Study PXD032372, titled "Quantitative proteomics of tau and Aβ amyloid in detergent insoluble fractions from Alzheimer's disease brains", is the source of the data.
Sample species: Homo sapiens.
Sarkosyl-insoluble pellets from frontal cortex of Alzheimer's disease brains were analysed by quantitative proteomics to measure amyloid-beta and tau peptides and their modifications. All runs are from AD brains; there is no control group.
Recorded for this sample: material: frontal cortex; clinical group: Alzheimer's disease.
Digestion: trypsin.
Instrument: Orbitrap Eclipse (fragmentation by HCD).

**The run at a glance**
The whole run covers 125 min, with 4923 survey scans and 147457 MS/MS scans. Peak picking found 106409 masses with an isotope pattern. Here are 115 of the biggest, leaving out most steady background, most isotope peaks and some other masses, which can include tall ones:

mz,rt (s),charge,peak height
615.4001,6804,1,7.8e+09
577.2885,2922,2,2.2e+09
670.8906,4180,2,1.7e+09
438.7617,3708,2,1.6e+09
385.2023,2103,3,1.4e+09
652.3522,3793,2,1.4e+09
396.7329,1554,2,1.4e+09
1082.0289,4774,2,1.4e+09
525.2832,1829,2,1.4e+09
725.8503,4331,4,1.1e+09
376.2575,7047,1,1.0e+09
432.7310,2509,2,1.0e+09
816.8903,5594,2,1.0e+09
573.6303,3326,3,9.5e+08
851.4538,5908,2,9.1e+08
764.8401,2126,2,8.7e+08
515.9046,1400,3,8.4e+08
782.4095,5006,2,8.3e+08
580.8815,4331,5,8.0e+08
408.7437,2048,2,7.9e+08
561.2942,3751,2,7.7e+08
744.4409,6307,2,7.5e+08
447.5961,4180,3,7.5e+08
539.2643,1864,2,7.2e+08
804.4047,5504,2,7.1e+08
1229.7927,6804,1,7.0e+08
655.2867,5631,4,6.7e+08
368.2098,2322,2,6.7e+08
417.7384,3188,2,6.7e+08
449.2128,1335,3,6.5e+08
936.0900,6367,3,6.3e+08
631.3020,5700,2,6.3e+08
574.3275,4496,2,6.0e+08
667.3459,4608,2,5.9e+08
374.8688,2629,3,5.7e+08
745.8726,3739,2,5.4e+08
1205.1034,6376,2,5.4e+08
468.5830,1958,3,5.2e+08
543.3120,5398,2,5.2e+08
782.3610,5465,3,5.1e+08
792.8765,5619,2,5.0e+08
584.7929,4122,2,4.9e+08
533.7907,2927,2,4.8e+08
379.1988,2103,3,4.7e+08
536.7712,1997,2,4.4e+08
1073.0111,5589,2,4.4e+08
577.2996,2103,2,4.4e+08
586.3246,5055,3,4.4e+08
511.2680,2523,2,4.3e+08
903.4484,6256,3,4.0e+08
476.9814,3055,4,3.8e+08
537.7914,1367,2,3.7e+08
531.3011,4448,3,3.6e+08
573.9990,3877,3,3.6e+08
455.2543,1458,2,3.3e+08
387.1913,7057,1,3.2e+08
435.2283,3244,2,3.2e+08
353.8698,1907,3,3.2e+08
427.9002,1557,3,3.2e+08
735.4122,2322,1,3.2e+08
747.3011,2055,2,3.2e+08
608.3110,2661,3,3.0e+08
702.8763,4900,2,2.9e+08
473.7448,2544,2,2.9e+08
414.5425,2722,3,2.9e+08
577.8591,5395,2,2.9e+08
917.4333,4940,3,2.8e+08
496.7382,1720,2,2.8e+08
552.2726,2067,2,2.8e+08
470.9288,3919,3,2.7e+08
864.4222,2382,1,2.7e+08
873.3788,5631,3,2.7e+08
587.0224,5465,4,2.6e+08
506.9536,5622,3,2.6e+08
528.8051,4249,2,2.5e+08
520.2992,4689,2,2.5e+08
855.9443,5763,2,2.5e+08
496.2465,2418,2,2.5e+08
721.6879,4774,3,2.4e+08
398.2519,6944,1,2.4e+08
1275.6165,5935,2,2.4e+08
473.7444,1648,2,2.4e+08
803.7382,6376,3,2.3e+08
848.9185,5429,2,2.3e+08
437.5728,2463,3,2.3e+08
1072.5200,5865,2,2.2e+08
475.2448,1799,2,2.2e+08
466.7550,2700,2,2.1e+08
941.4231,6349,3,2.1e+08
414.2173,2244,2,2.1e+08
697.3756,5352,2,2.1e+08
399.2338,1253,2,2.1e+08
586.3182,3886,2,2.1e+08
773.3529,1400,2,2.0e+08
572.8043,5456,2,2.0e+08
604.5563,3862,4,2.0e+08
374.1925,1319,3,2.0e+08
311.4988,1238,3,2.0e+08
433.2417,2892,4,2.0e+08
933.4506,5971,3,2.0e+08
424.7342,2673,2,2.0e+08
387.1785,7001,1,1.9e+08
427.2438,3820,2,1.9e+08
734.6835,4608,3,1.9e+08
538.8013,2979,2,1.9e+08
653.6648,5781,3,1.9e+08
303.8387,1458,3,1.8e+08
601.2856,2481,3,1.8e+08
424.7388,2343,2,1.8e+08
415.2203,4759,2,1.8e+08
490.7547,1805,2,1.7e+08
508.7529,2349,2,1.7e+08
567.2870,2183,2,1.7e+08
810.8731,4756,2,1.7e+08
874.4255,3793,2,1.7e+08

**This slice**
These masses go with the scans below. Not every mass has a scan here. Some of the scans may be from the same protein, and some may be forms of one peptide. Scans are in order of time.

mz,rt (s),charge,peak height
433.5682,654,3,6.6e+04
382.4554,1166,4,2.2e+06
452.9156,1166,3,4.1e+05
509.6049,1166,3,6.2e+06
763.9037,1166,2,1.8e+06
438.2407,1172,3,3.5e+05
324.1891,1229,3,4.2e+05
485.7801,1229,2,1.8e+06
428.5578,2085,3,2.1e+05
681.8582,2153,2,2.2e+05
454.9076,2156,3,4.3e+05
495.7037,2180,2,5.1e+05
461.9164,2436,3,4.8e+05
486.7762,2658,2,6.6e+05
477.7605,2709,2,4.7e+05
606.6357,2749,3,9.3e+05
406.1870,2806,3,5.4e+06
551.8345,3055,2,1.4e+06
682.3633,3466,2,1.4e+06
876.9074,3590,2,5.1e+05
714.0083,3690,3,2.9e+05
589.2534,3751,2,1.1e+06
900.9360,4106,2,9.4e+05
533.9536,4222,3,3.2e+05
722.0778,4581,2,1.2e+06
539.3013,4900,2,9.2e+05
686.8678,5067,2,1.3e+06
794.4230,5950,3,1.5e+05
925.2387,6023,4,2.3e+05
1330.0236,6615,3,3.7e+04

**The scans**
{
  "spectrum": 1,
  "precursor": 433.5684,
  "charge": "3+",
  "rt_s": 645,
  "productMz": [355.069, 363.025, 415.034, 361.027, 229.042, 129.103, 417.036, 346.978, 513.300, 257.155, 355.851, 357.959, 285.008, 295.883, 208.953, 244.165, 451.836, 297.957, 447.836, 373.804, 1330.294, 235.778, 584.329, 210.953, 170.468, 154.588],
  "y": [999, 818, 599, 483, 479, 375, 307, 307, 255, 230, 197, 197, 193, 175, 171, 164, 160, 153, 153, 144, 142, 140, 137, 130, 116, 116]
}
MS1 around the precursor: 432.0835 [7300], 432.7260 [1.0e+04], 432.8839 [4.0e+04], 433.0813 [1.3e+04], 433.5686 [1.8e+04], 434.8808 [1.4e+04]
Possible identities:
1) KAEEEKAPATPK [good]
Source protein: Neurofilament heavy polypeptide (NEFH, P12036)
Fragment ions: 129.103 y1-H2O, 244.165 y2, 257.155 y5^2+, 513.300 y5, 584.329 y6

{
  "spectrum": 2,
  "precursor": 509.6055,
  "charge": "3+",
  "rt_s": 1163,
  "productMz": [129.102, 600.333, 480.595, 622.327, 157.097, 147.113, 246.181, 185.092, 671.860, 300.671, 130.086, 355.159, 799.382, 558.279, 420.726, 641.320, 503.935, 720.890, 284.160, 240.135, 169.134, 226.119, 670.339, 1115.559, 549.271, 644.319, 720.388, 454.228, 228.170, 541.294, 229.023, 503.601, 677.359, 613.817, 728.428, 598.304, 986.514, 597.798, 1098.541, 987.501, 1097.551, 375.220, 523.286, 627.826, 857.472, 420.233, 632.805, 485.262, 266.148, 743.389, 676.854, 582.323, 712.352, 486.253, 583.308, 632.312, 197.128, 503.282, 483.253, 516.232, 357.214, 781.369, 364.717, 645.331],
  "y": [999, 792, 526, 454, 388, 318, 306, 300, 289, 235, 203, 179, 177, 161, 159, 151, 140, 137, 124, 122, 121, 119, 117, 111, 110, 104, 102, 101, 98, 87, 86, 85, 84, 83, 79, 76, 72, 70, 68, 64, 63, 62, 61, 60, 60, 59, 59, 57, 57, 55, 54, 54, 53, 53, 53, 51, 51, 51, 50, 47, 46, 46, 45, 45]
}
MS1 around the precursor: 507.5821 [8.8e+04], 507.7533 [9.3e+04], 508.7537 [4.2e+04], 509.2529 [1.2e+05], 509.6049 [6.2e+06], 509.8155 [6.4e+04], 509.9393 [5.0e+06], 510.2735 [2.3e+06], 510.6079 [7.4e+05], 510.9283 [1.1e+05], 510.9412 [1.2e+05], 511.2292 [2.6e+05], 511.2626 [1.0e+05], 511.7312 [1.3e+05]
Possible identities:
1) SPVKEEEKPQEVK [firm]
Source protein: Neurofilament heavy polypeptide (NEFH, P12036)
Fragment ions: 129.102 y1-H2O, 130.086 y1-NH3, 147.113 y1, 157.097 a2, 169.134 int. PV-CO, 185.092 b2, 197.128 int. PV, 226.119 int. PQ, 228.170 y2-H2O, 246.181 y2, 266.148 b3-H2O, 284.160 b3, 300.671 y5^2+, 355.159 int. PQE, 357.214 y3-H2O, 364.717 y6^2+, 375.220 y3, 420.233 y7-H2O^2+, 420.726 y7-NH3^2+, 454.228 int. PQEV, 480.595 y12^3+, 483.253 int. EKPQ, 486.253 y4-NH3, 503.282 y4, 503.601 precursor-H2O^3+, 503.935 precursor-NH3^3+, 516.232 int. KEEE, 523.286 b5-H2O, 541.294 b5, 549.271 y9-H2O^2+, 558.279 y9^2+, 582.323 y5-H2O, 583.308 y5-NH3, 600.333 y5, 613.817 y10-NH3^2+, 622.327 y10^2+, 632.312 b11-H2O^2+, 632.805 b11-NH3^2+, 641.320 b11^2+, 670.339 b6, 671.860 y11^2+, 712.352 int. PVKEEE, 720.388 y12^2+, 720.890 y12^2+ M+1, 728.428 y6, 781.369 b7-H2O, 799.382 b7, 857.472 y7, 986.514 y8, 1097.551 y9-H2O, 1098.541 y9-NH3, 1115.559 y9

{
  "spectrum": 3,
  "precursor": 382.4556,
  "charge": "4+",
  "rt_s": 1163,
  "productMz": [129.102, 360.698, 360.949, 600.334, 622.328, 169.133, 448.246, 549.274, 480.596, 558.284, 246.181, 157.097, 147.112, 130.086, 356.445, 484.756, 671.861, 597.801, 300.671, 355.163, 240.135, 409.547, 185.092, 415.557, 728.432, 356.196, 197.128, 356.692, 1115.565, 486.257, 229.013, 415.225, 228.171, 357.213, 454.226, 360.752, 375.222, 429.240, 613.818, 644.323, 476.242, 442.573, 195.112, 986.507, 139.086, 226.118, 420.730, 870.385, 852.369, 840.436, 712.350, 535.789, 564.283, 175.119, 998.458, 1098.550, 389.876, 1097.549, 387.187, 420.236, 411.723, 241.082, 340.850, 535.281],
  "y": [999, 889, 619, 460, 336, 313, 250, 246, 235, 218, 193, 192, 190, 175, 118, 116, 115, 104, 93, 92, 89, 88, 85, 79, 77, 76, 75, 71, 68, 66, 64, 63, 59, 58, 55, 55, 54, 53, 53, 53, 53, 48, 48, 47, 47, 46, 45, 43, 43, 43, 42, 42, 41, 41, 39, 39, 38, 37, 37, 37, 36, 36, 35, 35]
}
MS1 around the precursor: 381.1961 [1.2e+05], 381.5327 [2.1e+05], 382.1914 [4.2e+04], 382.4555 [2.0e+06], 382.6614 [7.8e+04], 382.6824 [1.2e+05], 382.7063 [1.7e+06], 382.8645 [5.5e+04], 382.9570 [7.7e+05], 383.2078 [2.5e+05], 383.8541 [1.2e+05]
The same neutral mass as scan 2, at another charge and at about the same time. Shared peaks include that scan's y5^2+, y6, y8, y9, y9^2+, y10^2+, y11^2+ and y12^3+.
Possible identities:
1) SPVKEEEKPQEVK [firm]
Source protein: Neurofilament heavy polypeptide (NEFH, P12036)
Fragment ions: 129.102 y1-H2O, 130.086 y1-NH3, 147.112 y1, 157.097 a2, 169.133 int. PV-CO, 185.092 b2, 197.128 int. PV, 226.118 int. PQ, 228.171 y2-H2O, 246.181 y2, 300.671 y5^2+, 355.163 int. PQE, 357.213 y3-H2O, 360.698 y12^4+, 360.949 y12^4+ M+1, 375.222 y3, 387.187 int. KEE, 415.225 y10^3+, 415.557 y10^3+ M+1, 420.236 y7-H2O^2+, 420.730 y7-NH3^2+, 429.240 y7^2+, 448.246 y11^3+, 480.596 y12^3+, 484.756 y8-H2O^2+, 486.257 y4-NH3, 549.274 y9-H2O^2+, 558.284 y9^2+, 600.334 y5, 613.818 y10-NH3^2+, 622.328 y10^2+, 671.861 y11^2+, 712.350 int. PVKEEE, 728.432 y6, 840.436 y7-NH3, 986.507 y8, 1097.549 y9-H2O, 1098.550 y9-NH3, 1115.565 y9

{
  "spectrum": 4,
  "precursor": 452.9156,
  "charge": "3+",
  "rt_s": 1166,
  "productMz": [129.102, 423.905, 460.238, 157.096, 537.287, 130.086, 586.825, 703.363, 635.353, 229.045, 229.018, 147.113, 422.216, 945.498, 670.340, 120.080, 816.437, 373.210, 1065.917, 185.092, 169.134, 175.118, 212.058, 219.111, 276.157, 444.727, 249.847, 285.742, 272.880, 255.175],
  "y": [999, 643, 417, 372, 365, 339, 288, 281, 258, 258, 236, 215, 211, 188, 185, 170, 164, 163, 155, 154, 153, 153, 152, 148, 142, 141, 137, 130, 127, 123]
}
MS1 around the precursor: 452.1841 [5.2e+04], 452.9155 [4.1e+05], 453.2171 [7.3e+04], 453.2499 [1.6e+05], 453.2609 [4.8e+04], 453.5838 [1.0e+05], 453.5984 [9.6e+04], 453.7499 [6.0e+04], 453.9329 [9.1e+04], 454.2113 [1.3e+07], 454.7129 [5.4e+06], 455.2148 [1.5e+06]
Possible identities:
1) SPVKEEVKSPEK [firm]
Source protein: Neurofilament heavy polypeptide (NEFH, P12036)
Fragment ions: 129.102 y1-H2O, 130.086 y1-NH3, 147.113 y1, 157.096 a2, 185.092 b2, 276.157 y2, 373.210 y3, 423.905 y11^3+, 460.238 y4, 537.287 y9^2+, 586.825 y10^2+, 635.353 y11^2+, 670.340 b6, 816.437 y7, 945.498 y8

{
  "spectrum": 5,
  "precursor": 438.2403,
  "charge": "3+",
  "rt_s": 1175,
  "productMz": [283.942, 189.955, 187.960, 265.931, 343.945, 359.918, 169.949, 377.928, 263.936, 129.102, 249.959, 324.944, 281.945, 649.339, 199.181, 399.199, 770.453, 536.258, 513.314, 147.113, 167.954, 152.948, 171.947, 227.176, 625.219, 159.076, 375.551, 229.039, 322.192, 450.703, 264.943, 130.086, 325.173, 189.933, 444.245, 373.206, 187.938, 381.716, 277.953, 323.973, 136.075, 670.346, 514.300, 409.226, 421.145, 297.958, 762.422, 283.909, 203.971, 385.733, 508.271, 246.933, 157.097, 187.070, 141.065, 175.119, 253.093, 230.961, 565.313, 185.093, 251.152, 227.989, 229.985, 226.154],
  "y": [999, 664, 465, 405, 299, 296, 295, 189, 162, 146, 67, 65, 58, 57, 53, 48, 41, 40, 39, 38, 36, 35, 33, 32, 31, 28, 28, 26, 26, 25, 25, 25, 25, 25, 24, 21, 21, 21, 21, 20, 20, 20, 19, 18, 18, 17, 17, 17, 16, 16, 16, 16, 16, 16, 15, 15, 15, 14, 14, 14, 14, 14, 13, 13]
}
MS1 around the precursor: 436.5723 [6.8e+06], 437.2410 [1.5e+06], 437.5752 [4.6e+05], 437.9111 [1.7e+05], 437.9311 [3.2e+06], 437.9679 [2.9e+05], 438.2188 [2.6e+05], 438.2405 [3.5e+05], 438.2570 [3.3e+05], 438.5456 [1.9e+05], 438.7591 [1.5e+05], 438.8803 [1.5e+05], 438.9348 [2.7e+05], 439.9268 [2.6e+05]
Possible identities:
1) SPLKEDAKAPEK [good]
Source protein: Neurofilament heavy polypeptide (NEFH, P12036)
Fragment ions: 129.102 y1-H2O, 130.086 y1-NH3, 147.113 y1, 157.097 a2, 185.093 b2, 322.192 y6^2+, 373.206 y3, 444.245 y4, 508.271 y9^2+, 670.346 b6

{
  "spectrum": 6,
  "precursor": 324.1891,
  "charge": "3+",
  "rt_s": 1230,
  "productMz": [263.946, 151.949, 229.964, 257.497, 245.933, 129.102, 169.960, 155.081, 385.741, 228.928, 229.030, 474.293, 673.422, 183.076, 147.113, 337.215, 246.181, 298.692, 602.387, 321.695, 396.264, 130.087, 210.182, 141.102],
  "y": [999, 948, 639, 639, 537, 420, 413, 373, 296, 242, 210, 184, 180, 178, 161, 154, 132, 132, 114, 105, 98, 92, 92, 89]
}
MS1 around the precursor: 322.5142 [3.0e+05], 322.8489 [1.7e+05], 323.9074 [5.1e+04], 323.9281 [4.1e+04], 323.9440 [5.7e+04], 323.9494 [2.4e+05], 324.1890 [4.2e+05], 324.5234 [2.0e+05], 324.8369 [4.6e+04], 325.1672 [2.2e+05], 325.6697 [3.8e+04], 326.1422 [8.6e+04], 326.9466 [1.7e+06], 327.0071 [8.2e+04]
Possible identities:
1) EAPAKVEVK [firm]
Source protein: Neurofilament heavy polypeptide (NEFH, P12036)
Fragment ions: 129.102 y1-H2O, 130.087 y1-NH3, 147.113 y1, 183.076 b2-H2O, 246.181 y2, 257.497 y7^3+, 337.215 y6^2+, 385.741 y7^2+, 474.293 y4, 602.387 y5, 673.422 y6

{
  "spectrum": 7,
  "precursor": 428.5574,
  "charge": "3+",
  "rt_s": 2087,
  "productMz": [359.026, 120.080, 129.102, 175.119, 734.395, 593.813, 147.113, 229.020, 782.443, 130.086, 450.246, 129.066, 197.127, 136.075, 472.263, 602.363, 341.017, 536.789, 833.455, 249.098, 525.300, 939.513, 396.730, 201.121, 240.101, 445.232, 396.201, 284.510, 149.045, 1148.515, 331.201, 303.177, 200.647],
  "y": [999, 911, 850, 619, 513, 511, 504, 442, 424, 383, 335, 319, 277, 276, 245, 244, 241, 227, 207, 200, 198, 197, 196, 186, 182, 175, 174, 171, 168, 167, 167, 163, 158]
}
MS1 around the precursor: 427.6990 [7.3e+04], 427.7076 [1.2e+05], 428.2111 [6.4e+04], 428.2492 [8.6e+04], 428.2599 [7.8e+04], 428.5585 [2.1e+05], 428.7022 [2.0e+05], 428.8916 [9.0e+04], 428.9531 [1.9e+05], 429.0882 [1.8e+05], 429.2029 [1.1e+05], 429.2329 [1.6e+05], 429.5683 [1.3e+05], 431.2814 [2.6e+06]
Possible identities:
1) AGQGHVGNIFQR [firm]
Source protein: RING finger protein 112 (RNF112, Q9ULX5)
Fragment ions: 120.080 imm. F, 129.066 b2, 175.119 y1, 240.101 b3-NH3, 303.177 y2, 450.246 y3, 734.395 y6, 833.455 y7

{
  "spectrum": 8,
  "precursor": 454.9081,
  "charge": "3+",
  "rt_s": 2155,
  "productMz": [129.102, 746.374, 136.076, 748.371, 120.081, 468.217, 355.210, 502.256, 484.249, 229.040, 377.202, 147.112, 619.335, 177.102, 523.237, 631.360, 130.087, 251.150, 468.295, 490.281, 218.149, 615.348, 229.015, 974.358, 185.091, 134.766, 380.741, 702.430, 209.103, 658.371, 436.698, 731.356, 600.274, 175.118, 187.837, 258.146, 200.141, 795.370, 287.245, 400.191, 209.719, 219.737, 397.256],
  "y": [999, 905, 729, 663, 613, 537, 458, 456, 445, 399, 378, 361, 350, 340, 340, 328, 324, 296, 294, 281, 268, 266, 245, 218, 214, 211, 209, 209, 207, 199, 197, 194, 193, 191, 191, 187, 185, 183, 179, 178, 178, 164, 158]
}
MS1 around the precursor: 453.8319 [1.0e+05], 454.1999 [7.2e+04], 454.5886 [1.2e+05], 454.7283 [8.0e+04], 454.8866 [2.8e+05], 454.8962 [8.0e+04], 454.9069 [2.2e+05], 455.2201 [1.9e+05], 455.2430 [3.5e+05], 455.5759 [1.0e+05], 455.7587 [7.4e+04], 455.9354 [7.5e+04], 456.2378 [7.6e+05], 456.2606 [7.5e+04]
Possible identities:
1) KSGGATIEELTEK [firm]
Source protein: Protein SON (SON, P18583)
Fragment ions: 129.102 y1-H2O, 130.087 y1-NH3, 147.112 y1, 258.146 y2-H2O, 377.202 y3, 484.249 b6-H2O, 490.281 y4, 502.256 b6, 615.348 b7, 619.335 y5, 731.356 y6-NH3, 748.371 y6

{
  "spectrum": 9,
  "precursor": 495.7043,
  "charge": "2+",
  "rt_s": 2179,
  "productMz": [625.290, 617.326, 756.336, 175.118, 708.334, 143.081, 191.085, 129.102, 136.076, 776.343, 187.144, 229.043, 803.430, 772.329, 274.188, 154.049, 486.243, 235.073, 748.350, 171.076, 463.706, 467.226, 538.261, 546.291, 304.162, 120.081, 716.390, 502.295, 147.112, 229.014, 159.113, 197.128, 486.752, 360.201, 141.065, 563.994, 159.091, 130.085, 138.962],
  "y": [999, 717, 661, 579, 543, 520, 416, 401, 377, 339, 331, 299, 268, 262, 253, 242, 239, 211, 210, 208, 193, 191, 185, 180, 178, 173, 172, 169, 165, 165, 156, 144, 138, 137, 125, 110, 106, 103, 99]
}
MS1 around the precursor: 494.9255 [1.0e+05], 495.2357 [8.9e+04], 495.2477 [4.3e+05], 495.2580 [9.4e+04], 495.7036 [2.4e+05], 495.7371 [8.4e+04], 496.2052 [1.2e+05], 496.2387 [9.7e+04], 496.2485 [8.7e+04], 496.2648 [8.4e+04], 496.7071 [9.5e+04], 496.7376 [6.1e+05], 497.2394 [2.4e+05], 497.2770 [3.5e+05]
Possible identities:
1) SM(+15.99)MSAYER [firm]
Source protein: Protein SON (SON, P18583)
Fragment ions: 136.076 imm. Y, 171.076 b2-CH4SO, 175.118 y1, 235.073 b2, 304.162 y2, 463.706 precursor-CH4SO^2+, 467.226 y3, 538.261 y4, 625.290 y5, 756.336 y6

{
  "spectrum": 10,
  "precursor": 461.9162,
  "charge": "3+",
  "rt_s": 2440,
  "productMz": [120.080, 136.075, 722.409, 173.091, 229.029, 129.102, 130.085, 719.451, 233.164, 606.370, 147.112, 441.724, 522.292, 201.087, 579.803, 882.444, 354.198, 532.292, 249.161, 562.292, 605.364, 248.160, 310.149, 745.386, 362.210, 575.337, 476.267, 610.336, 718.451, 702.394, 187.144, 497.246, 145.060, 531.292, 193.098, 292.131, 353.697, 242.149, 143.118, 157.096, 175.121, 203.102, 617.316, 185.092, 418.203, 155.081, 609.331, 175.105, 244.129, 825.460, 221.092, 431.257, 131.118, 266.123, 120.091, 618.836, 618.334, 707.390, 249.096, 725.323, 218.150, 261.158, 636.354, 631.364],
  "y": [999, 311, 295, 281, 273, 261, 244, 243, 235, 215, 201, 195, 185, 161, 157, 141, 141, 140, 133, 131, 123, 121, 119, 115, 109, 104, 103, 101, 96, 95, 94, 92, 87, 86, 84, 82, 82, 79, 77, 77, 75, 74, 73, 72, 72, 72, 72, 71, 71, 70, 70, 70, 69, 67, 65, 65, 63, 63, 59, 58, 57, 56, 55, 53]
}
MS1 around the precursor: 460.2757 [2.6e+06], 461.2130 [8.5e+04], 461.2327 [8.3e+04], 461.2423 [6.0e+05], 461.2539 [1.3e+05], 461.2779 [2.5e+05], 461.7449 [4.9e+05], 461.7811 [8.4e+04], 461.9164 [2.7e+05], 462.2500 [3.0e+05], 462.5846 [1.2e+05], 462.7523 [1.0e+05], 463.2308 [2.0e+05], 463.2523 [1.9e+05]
Possible identities:
1) FLLQHQADVNAK [firm]
Source protein: Ankyrin-1 (ANK1, P16157)
Fragment ions: 120.080 imm. F, 129.102 y1-H2O, 130.085 y1-NH3, 147.112 y1, 218.150 y2, 233.164 a2, 261.158 b2, 431.257 y4, 441.724 y8^2+, 497.246 y9-NH3^2+, 562.292 y10^2+, 610.336 y11-NH3^2+, 617.316 y6, 618.836 y11^2+, 745.386 y7, 882.444 y8

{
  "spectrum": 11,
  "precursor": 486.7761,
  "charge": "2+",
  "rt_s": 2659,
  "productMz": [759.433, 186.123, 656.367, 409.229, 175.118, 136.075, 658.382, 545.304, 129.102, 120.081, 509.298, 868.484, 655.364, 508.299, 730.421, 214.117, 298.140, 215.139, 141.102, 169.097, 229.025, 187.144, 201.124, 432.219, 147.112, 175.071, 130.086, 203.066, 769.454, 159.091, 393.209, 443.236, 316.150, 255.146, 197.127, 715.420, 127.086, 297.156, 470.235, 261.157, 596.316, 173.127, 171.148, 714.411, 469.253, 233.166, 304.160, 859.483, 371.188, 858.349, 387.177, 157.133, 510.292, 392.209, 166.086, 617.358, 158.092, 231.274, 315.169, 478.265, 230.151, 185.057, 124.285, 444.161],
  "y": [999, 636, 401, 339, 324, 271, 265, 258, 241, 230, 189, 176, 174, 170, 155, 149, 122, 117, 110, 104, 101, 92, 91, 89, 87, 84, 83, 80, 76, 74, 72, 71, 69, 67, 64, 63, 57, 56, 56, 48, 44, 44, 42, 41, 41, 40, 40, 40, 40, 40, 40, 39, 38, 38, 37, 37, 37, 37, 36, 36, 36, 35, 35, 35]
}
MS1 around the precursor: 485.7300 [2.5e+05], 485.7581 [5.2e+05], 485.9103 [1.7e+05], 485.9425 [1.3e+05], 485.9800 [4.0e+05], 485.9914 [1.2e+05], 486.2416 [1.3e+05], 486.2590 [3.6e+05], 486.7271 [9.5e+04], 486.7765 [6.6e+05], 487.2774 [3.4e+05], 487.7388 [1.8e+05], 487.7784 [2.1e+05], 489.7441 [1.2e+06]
Possible identities:
1) NVTLLQER [firm]
Source protein: Melanoma-associated antigen D4 (MAGED4, Q96JG8)
Fragment ions: 158.092 y1-NH3, 175.118 y1, 186.123 a2, 214.117 b2, 297.156 b3-H2O, 298.140 b3-NH3, 304.160 y2, 315.169 b3, 432.219 y3, 478.265 precursor-NH3^2+, 545.304 y4, 658.382 y5, 759.433 y6
Looks chimeric with: DSLFVPHR (2+, m/z 485.76): 203.066 b2, 316.150 b3, 409.229 y3, 508.299 y4, 655.364 y5

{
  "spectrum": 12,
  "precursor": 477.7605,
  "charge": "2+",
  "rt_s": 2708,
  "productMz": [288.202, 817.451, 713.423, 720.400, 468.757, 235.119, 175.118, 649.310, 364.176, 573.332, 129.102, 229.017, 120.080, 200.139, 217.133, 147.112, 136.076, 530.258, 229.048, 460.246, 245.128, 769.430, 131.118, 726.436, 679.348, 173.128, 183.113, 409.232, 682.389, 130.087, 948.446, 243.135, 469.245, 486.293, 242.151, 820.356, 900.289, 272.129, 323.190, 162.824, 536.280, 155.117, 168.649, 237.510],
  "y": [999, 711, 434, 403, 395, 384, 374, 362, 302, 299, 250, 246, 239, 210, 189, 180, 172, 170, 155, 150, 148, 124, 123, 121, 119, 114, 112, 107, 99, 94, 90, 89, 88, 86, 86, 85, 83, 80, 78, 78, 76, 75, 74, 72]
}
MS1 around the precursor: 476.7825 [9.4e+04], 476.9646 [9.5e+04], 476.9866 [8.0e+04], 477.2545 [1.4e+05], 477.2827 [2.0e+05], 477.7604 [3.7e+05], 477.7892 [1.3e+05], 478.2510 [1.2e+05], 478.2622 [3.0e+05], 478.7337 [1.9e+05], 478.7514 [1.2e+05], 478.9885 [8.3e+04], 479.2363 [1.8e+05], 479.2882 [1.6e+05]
Possible identities:
1) HPFLGDLR [firm]
Source protein: Melanoma-associated antigen D4 (MAGED4, Q96JG8)
Fragment ions: 120.080 imm. F, 175.118 y1, 217.133 int. PF-CO, 235.119 b2, 245.128 int. PF, 288.202 y2, 364.176 b3-H2O, 409.232 y7^2+, 460.246 y4, 468.757 precursor-H2O^2+, 469.245 precursor-NH3^2+, 530.258 int. PFLGD, 573.332 y5, 649.310 b6-H2O, 720.400 y6, 817.451 y7

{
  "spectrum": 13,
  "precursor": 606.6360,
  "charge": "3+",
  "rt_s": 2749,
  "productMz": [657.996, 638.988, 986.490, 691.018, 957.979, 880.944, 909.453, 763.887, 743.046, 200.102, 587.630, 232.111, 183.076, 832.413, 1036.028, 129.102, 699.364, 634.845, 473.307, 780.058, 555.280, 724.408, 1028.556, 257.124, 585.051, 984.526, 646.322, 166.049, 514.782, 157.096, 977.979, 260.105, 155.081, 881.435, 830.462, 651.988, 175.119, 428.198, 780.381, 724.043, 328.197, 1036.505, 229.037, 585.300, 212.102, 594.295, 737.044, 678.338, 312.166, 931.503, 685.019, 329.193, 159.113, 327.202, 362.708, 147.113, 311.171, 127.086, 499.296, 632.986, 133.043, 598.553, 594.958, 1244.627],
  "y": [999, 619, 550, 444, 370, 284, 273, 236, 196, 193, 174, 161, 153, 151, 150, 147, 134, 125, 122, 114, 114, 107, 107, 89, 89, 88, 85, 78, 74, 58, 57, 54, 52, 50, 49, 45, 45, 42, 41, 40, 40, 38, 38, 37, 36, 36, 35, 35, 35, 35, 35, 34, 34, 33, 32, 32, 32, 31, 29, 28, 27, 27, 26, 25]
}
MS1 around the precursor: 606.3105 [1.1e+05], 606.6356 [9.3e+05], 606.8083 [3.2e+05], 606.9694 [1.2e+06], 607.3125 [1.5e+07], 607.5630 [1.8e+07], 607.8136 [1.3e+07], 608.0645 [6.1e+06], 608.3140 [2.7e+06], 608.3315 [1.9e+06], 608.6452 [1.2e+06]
Possible identities:
1) C(+57.02)VSVQTDPTDEIPTKK [good]
Source protein: Protein SON (SON, P18583)
Fragment ions: 129.102 y1-H2O, 133.043 a1, 147.113 y1, 232.111 a2, 260.105 b2, 428.198 b4-H2O, 473.307 y4, 514.782 y9^2+, 678.338 y12-NH3^2+, 830.462 y7, 931.503 y8, 1028.556 y9, 1244.627 y11
Looks chimeric with: AQGVVGPGPHEEQRPYPQGLPGR (4+, m/z 607.31): 175.119 y1, 200.102 b2, 257.124 b3, 329.193 y3, 499.296 y5, 724.408 y7, 984.526 y9

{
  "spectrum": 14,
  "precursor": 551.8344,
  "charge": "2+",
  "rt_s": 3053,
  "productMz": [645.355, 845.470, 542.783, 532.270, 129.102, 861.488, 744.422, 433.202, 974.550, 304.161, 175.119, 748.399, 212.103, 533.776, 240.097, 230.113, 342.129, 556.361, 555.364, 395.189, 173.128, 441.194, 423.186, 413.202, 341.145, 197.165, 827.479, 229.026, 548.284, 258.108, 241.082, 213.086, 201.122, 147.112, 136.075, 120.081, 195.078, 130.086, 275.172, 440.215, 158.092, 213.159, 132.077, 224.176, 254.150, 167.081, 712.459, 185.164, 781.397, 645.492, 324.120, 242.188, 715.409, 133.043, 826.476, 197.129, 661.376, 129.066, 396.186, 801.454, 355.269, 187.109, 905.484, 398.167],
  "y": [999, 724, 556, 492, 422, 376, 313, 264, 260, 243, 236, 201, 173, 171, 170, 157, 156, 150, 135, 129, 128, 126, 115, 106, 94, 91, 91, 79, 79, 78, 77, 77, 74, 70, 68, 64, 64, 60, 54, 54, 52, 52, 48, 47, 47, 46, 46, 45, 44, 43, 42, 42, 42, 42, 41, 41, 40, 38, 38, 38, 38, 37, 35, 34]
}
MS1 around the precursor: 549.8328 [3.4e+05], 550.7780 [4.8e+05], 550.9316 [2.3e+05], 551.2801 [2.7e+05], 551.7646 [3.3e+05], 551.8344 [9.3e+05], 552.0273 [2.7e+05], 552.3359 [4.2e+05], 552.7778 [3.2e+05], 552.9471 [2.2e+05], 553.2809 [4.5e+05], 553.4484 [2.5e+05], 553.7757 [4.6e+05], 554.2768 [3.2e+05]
Possible identities:
1) KLLSLC(+57.02)LQK [good]
Source protein: STE20/SPS1-related proline-alanine-rich protein kinase (STK39, Q9UEW8)
Fragment ions: 129.102 y1-H2O, 130.086 y1-NH3, 133.043 imm. C(cam), 147.112 y1, 224.176 b2-H2O, 242.188 b2, 275.172 y2, 355.269 b3, 548.284 y4, 661.376 y5, 715.409 b6, 748.399 y6, 861.488 y7

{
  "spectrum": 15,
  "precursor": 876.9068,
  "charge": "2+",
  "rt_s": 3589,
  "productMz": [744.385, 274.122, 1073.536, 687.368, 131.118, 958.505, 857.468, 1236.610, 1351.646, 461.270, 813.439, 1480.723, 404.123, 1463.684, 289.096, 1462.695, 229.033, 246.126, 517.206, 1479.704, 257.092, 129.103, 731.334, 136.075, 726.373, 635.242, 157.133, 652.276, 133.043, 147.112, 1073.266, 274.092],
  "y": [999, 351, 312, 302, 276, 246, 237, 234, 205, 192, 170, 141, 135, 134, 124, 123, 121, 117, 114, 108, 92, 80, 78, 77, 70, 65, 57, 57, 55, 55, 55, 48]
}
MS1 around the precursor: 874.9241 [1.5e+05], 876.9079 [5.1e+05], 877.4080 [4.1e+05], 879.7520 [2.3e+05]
Possible identities:
1) LC(+57.02)QDYDTIGPEGGSLK [firm]
Source protein: Ankyrin-1 (ANK1, P16157)
Fragment ions: 129.103 y1-H2O, 133.043 imm. C(cam), 136.075 imm. Y, 147.112 y1, 246.126 a2, 274.122 b2, 289.096 int. C(+57.02)Q, 404.123 int. C(+57.02)QD, 461.270 y5, 517.206 b4, 687.368 y7, 726.373 y8-H2O, 731.334 y14-H2O^2+, 744.385 y8, 857.468 y9, 958.505 y10, 1073.536 y11, 1236.610 y12, 1351.646 y13, 1462.695 y14-NH3, 1479.704 y14

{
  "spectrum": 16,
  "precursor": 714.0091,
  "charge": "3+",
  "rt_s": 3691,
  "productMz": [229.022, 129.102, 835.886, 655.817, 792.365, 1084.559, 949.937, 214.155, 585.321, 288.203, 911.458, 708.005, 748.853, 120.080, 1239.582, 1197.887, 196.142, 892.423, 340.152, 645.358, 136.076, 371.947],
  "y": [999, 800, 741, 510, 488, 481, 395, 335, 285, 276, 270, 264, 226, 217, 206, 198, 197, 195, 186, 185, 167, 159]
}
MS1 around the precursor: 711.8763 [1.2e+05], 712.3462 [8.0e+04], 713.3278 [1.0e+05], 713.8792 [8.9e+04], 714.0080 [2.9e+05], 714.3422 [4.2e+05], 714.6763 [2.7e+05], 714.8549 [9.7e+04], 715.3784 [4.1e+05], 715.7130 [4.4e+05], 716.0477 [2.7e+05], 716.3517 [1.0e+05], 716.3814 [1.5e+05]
Possible identities:
1) QIDLSSADAAQEHEEVELR [firm]
Source protein: a variant or close relative of Ankyrin-1 (ANK1, P16157)
Fragment ions: 214.155 a2, 288.203 y2, 340.152 b3-NH3, 645.358 y5, 655.817 y11^2+, 708.005 precursor-H2O^3+, 748.853 y13^2+, 792.365 y14^2+, 835.886 y15^2+, 892.423 y16^2+, 911.458 y7, 949.937 y17^2+, 1239.582 y10

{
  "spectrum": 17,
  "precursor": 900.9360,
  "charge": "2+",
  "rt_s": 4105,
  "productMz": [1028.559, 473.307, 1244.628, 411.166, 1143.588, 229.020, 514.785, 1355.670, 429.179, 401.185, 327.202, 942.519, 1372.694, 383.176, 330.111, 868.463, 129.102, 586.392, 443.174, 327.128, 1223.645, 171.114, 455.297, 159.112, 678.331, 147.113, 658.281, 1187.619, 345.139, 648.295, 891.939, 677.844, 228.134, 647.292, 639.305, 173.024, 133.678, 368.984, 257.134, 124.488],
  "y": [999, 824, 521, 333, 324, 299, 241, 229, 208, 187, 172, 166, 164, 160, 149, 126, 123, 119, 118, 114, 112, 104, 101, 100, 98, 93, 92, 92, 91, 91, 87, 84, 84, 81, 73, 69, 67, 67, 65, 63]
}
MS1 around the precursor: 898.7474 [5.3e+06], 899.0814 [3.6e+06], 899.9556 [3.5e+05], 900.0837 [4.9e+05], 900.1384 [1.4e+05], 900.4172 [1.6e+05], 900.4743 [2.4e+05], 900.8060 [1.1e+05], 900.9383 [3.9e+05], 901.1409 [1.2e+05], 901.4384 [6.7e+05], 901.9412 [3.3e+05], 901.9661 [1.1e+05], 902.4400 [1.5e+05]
Relative to scan 13, this peptide measures about 17.03 Da lighter. Shared peaks include scan 13's y1, y4, y9, y9^2+ and y11.
Possible identities:
1) C(+39.99)VSVQTDPTDEIPTKK [fair]
Source protein: Protein SON (SON, P18583), if the peptide is right
Fragment ions: 129.102 y1-H2O, 147.113 y1, 228.134 int. VQ, 327.128 int. QTD-H2O, 327.202 int. PTK, 330.111 b3, 345.139 int. QTD, 401.185 a4, 411.166 b4-H2O, 429.179 b4, 443.174 int. PTDE, 455.297 y4-H2O, 473.307 y4, 514.785 y9^2+, 586.392 y5, 658.281 b6, 677.844 y12-H2O^2+, 678.331 y12-NH3^2+, 891.939 precursor-H2O^2+, 1028.559 y9, 1143.588 y10, 1244.628 y11, 1355.670 y12-NH3, 1372.694 y12

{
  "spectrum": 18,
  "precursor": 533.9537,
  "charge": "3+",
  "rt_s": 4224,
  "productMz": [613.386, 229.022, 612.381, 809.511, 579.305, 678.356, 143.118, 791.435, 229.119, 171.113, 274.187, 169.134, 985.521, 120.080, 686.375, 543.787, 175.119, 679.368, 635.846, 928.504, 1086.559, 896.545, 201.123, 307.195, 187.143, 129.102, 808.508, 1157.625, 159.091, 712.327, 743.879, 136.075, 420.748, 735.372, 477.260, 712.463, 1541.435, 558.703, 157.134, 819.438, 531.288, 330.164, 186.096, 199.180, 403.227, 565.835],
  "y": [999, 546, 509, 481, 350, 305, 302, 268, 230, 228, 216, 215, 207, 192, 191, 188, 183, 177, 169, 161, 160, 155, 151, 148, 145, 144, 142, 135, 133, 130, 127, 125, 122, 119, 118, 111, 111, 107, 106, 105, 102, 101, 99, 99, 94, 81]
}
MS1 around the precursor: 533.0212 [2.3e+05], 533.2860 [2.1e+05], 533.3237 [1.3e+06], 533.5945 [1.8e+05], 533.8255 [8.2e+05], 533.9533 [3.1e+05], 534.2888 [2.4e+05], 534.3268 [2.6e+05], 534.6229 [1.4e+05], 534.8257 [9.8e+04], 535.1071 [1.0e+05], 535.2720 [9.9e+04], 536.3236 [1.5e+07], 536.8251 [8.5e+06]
Possible identities:
1) LDTLATGHLFQEVR [firm]
Source protein: SNF-related serine/threonine-protein kinase (SNRK, Q9NRH2)
Fragment ions: 120.080 imm. F, 175.119 y1, 201.123 a2, 229.119 b2, 274.187 y2, 330.164 b3, 403.227 y3, 531.288 y4, 543.787 y9^2+, 579.305 y10^2+, 635.846 y11^2+, 678.356 y5, 686.375 y12^2+, 735.372 y13-NH3^2+, 743.879 y13^2+, 791.435 y6, 928.504 y7, 985.521 y8, 1086.559 y9, 1157.625 y10

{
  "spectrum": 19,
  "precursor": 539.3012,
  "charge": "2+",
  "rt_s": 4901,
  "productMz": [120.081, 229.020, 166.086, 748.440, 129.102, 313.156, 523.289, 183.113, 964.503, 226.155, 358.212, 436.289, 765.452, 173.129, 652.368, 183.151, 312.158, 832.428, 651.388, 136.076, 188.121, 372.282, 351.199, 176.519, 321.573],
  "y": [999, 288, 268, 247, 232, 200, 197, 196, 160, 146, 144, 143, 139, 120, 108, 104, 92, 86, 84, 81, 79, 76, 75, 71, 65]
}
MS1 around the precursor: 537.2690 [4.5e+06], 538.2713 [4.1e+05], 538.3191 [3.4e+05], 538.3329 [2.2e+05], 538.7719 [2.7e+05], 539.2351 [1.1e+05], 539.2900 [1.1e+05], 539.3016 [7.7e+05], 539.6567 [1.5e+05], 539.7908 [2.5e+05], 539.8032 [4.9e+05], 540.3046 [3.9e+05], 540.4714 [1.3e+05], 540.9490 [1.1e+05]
Possible identities:
1) LSEPKPIFF [firm]
Source protein: Protein SON (SON, P18583)
Fragment ions: 120.081 imm. F, 166.086 y1, 173.129 a2, 183.113 b2-H2O, 226.155 int. PK, 312.158 b3-H2O, 313.156 y2, 358.212 int. PIF, 523.289 y4, 651.388 y5, 652.368 b6, 748.440 y6, 765.452 b7

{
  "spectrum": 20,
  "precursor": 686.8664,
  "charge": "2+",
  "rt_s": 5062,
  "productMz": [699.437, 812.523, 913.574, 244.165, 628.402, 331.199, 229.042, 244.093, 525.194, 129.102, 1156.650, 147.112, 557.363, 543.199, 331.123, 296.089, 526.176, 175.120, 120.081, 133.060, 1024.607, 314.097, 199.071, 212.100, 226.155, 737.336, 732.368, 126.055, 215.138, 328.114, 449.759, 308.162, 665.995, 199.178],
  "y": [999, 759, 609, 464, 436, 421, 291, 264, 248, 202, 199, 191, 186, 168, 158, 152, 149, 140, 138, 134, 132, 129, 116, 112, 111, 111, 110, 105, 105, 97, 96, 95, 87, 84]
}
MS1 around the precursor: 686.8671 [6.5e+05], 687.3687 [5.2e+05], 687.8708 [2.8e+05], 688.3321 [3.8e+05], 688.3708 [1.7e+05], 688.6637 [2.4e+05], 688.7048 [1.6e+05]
Possible identities:
1) ESDQTLAALLSPK [firm]
Source protein: Protein SON (SON, P18583)
Fragment ions: 129.102 y1-H2O, 147.112 y1, 199.071 b2-H2O, 215.138 int. TL, 226.155 y2-H2O, 244.093 int. DQ, 244.165 y2, 314.097 b3-H2O, 331.123 int. SDQ, 331.199 y3, 543.199 b5-H2O, 557.363 y5, 628.402 y6, 699.437 y7, 812.523 y8, 913.574 y9, 1024.607 y10-NH3, 1156.650 y11

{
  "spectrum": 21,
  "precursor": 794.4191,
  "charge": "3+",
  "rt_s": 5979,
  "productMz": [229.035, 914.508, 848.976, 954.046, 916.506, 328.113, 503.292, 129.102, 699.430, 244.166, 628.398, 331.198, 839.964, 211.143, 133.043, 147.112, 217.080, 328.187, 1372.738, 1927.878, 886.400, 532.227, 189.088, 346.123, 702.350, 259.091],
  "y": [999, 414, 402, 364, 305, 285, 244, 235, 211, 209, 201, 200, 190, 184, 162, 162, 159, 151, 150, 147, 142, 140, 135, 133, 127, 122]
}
Relative to scan 20, this peptide measures about 1008.52 Da heavier. The peaks in common include scan 20's y1, y2, y3, y6 and y7.
Possible identities:
1) DTEEPLPVKESDQTLAALLSPK [good]
Source protein: Protein SON (SON, P18583)
Fragment ions: 129.102 y1-H2O, 147.112 y1, 189.088 a2, 211.143 int. PL, 217.080 b2, 244.166 y2, 259.091 int. EE, 328.113 b3-H2O, 331.198 y3, 346.123 b3, 628.398 y6, 699.430 y7, 839.964 y16-H2O^2+, 848.976 y16^2+, 954.046 y18^2+, 1372.738 y13

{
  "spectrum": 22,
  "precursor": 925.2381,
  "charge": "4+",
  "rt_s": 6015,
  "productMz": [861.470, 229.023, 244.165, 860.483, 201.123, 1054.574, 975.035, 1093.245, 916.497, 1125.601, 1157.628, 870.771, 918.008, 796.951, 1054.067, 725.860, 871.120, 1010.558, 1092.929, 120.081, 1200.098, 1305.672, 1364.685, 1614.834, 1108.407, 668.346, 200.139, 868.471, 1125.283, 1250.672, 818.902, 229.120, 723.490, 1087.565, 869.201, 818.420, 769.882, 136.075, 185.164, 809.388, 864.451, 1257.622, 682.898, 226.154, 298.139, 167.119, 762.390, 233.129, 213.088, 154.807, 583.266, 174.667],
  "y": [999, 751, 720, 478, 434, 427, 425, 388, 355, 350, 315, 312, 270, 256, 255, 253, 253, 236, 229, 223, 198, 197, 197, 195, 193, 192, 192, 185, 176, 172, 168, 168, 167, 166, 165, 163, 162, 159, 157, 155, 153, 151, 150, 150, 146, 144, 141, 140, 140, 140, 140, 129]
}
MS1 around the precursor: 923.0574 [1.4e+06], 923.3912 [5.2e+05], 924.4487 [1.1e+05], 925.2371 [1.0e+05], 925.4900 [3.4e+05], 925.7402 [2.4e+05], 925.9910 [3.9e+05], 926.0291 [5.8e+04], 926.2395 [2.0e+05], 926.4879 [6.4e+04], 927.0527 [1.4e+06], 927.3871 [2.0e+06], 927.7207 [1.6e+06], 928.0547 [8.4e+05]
Possible identities:
1) EVPPPPKETLPDSGFSANIEDINEADLVRPLLPK [good]
Source protein: Protein SON (SON, P18583)
Fragment ions: 120.081 imm. F, 201.123 a2, 226.154 y2-H2O, 229.120 b2, 244.165 y2, 682.898 y12^2+, 723.490 y6, 796.951 y14^2+, 861.470 y15^2+, 870.771 y24^3+, 918.008 y16^2+, 975.035 y17^2+, 1010.558 y18^2+, 1054.067 y19^2+, 1054.574 y19^2+ M+1, 1305.672 y24^2+, 1614.834 b30^2+

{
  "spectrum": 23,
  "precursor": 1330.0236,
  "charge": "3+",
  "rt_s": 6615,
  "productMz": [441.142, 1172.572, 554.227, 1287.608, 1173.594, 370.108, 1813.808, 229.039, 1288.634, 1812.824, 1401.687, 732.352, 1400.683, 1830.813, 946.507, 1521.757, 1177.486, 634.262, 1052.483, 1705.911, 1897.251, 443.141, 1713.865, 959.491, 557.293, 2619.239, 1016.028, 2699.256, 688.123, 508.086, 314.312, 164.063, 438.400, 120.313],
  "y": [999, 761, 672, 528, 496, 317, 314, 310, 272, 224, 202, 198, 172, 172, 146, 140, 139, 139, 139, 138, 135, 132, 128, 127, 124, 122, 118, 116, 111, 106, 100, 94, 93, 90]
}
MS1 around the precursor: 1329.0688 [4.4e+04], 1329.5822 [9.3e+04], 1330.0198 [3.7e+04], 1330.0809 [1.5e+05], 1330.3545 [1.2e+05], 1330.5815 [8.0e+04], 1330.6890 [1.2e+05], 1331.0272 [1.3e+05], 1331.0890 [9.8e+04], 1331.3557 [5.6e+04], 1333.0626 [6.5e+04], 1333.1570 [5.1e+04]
Possible identities:
1) ILSNEPWELENPVLAQTLVEALQLDPETLANETAAR [tentative]
Source protein: Melanoma-associated antigen D4 (MAGED4, Q96JG8), if the peptide is right
Fragment ions: 557.293 b5, 732.352 y7, 946.507 y9, 1172.572 y11, 1287.608 y12, 1400.683 y13, 1401.687 y13 M+1, 1521.757 b13, 1705.911 b15

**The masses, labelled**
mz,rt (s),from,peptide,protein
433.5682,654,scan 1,KAEEEKAPATPK,NEFH
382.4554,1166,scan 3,SPVKEEEKPQEVK,NEFH
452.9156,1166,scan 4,SPVKEEVKSPEK,NEFH
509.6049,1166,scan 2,SPVKEEEKPQEVK,NEFH
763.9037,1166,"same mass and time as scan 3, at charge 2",SPVKEEEKPQEVK,NEFH
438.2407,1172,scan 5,SPLKEDAKAPEK,NEFH
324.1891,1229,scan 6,EAPAKVEVK,NEFH
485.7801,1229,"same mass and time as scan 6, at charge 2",EAPAKVEVK,NEFH
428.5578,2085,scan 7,AGQGHVGNIFQR,RNF112
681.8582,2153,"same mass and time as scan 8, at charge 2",KSGGATIEELTEK,SON
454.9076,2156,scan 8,KSGGATIEELTEK,SON
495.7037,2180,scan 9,SM(+15.99)MSAYER,SON
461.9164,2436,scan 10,FLLQHQADVNAK,ANK1
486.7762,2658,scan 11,NVTLLQER,MAGED4
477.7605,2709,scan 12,HPFLGDLR,MAGED4
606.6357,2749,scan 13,C(+57.02)VSVQTDPTDEIPTKK,SON
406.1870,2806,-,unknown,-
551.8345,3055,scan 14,KLLSLC(+57.02)LQK,STK39
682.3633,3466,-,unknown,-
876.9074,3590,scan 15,LC(+57.02)QDYDTIGPEGGSLK,ANK1
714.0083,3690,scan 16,QIDLSSADAAQEHEEVELR,a variant or close relative of ANK1
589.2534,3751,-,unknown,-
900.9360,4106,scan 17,C(+39.99)VSVQTDPTDEIPTKK (uncertain),"SON, if the peptide is right"
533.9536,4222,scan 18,LDTLATGHLFQEVR,SNRK
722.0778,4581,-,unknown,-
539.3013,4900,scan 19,LSEPKPIFF,SON
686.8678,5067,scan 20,ESDQTLAALLSPK,SON
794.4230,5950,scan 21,DTEEPLPVKESDQTLAALLSPK,SON
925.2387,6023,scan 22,EVPPPPKETLPDSGFSANIEDINEADLVRPLLPK,SON
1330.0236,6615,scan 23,ILSNEPWELENPVLAQTLVEALQLDPETLANETAAR (uncertain),"MAGED4, if the peptide is right"

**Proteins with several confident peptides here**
- Scans 1, 2, 3, 4, 5 and 6: 5 peptides of Neurofilament heavy polypeptide (NEFH, P12036). These scans cover residues 787-798, 801-812, 822-834, 841-852 and 909-917 of its 1020 residues.
- Scans 8, 9, 13, 19, 20, 21 and 22: 7 peptides of Protein SON (SON, P18583). These scans cover residues 92-107, 1032-1039, 1678-1699, 1707-1740, 2096-2108 and 2145-2153 of its 2426 residues. Scan 17 may belong here too.
- Scans 10, 15 and 16: 3 peptides of Ankyrin-1 (ANK1, P16157) or of its close relatives.
- Scans 11 and 12: 2 peptides of Melanoma-associated antigen D4 (MAGED4, Q96JG8). These scans cover residues 409-416 and 539-546 of its 741 residues. Scan 23 may belong here too.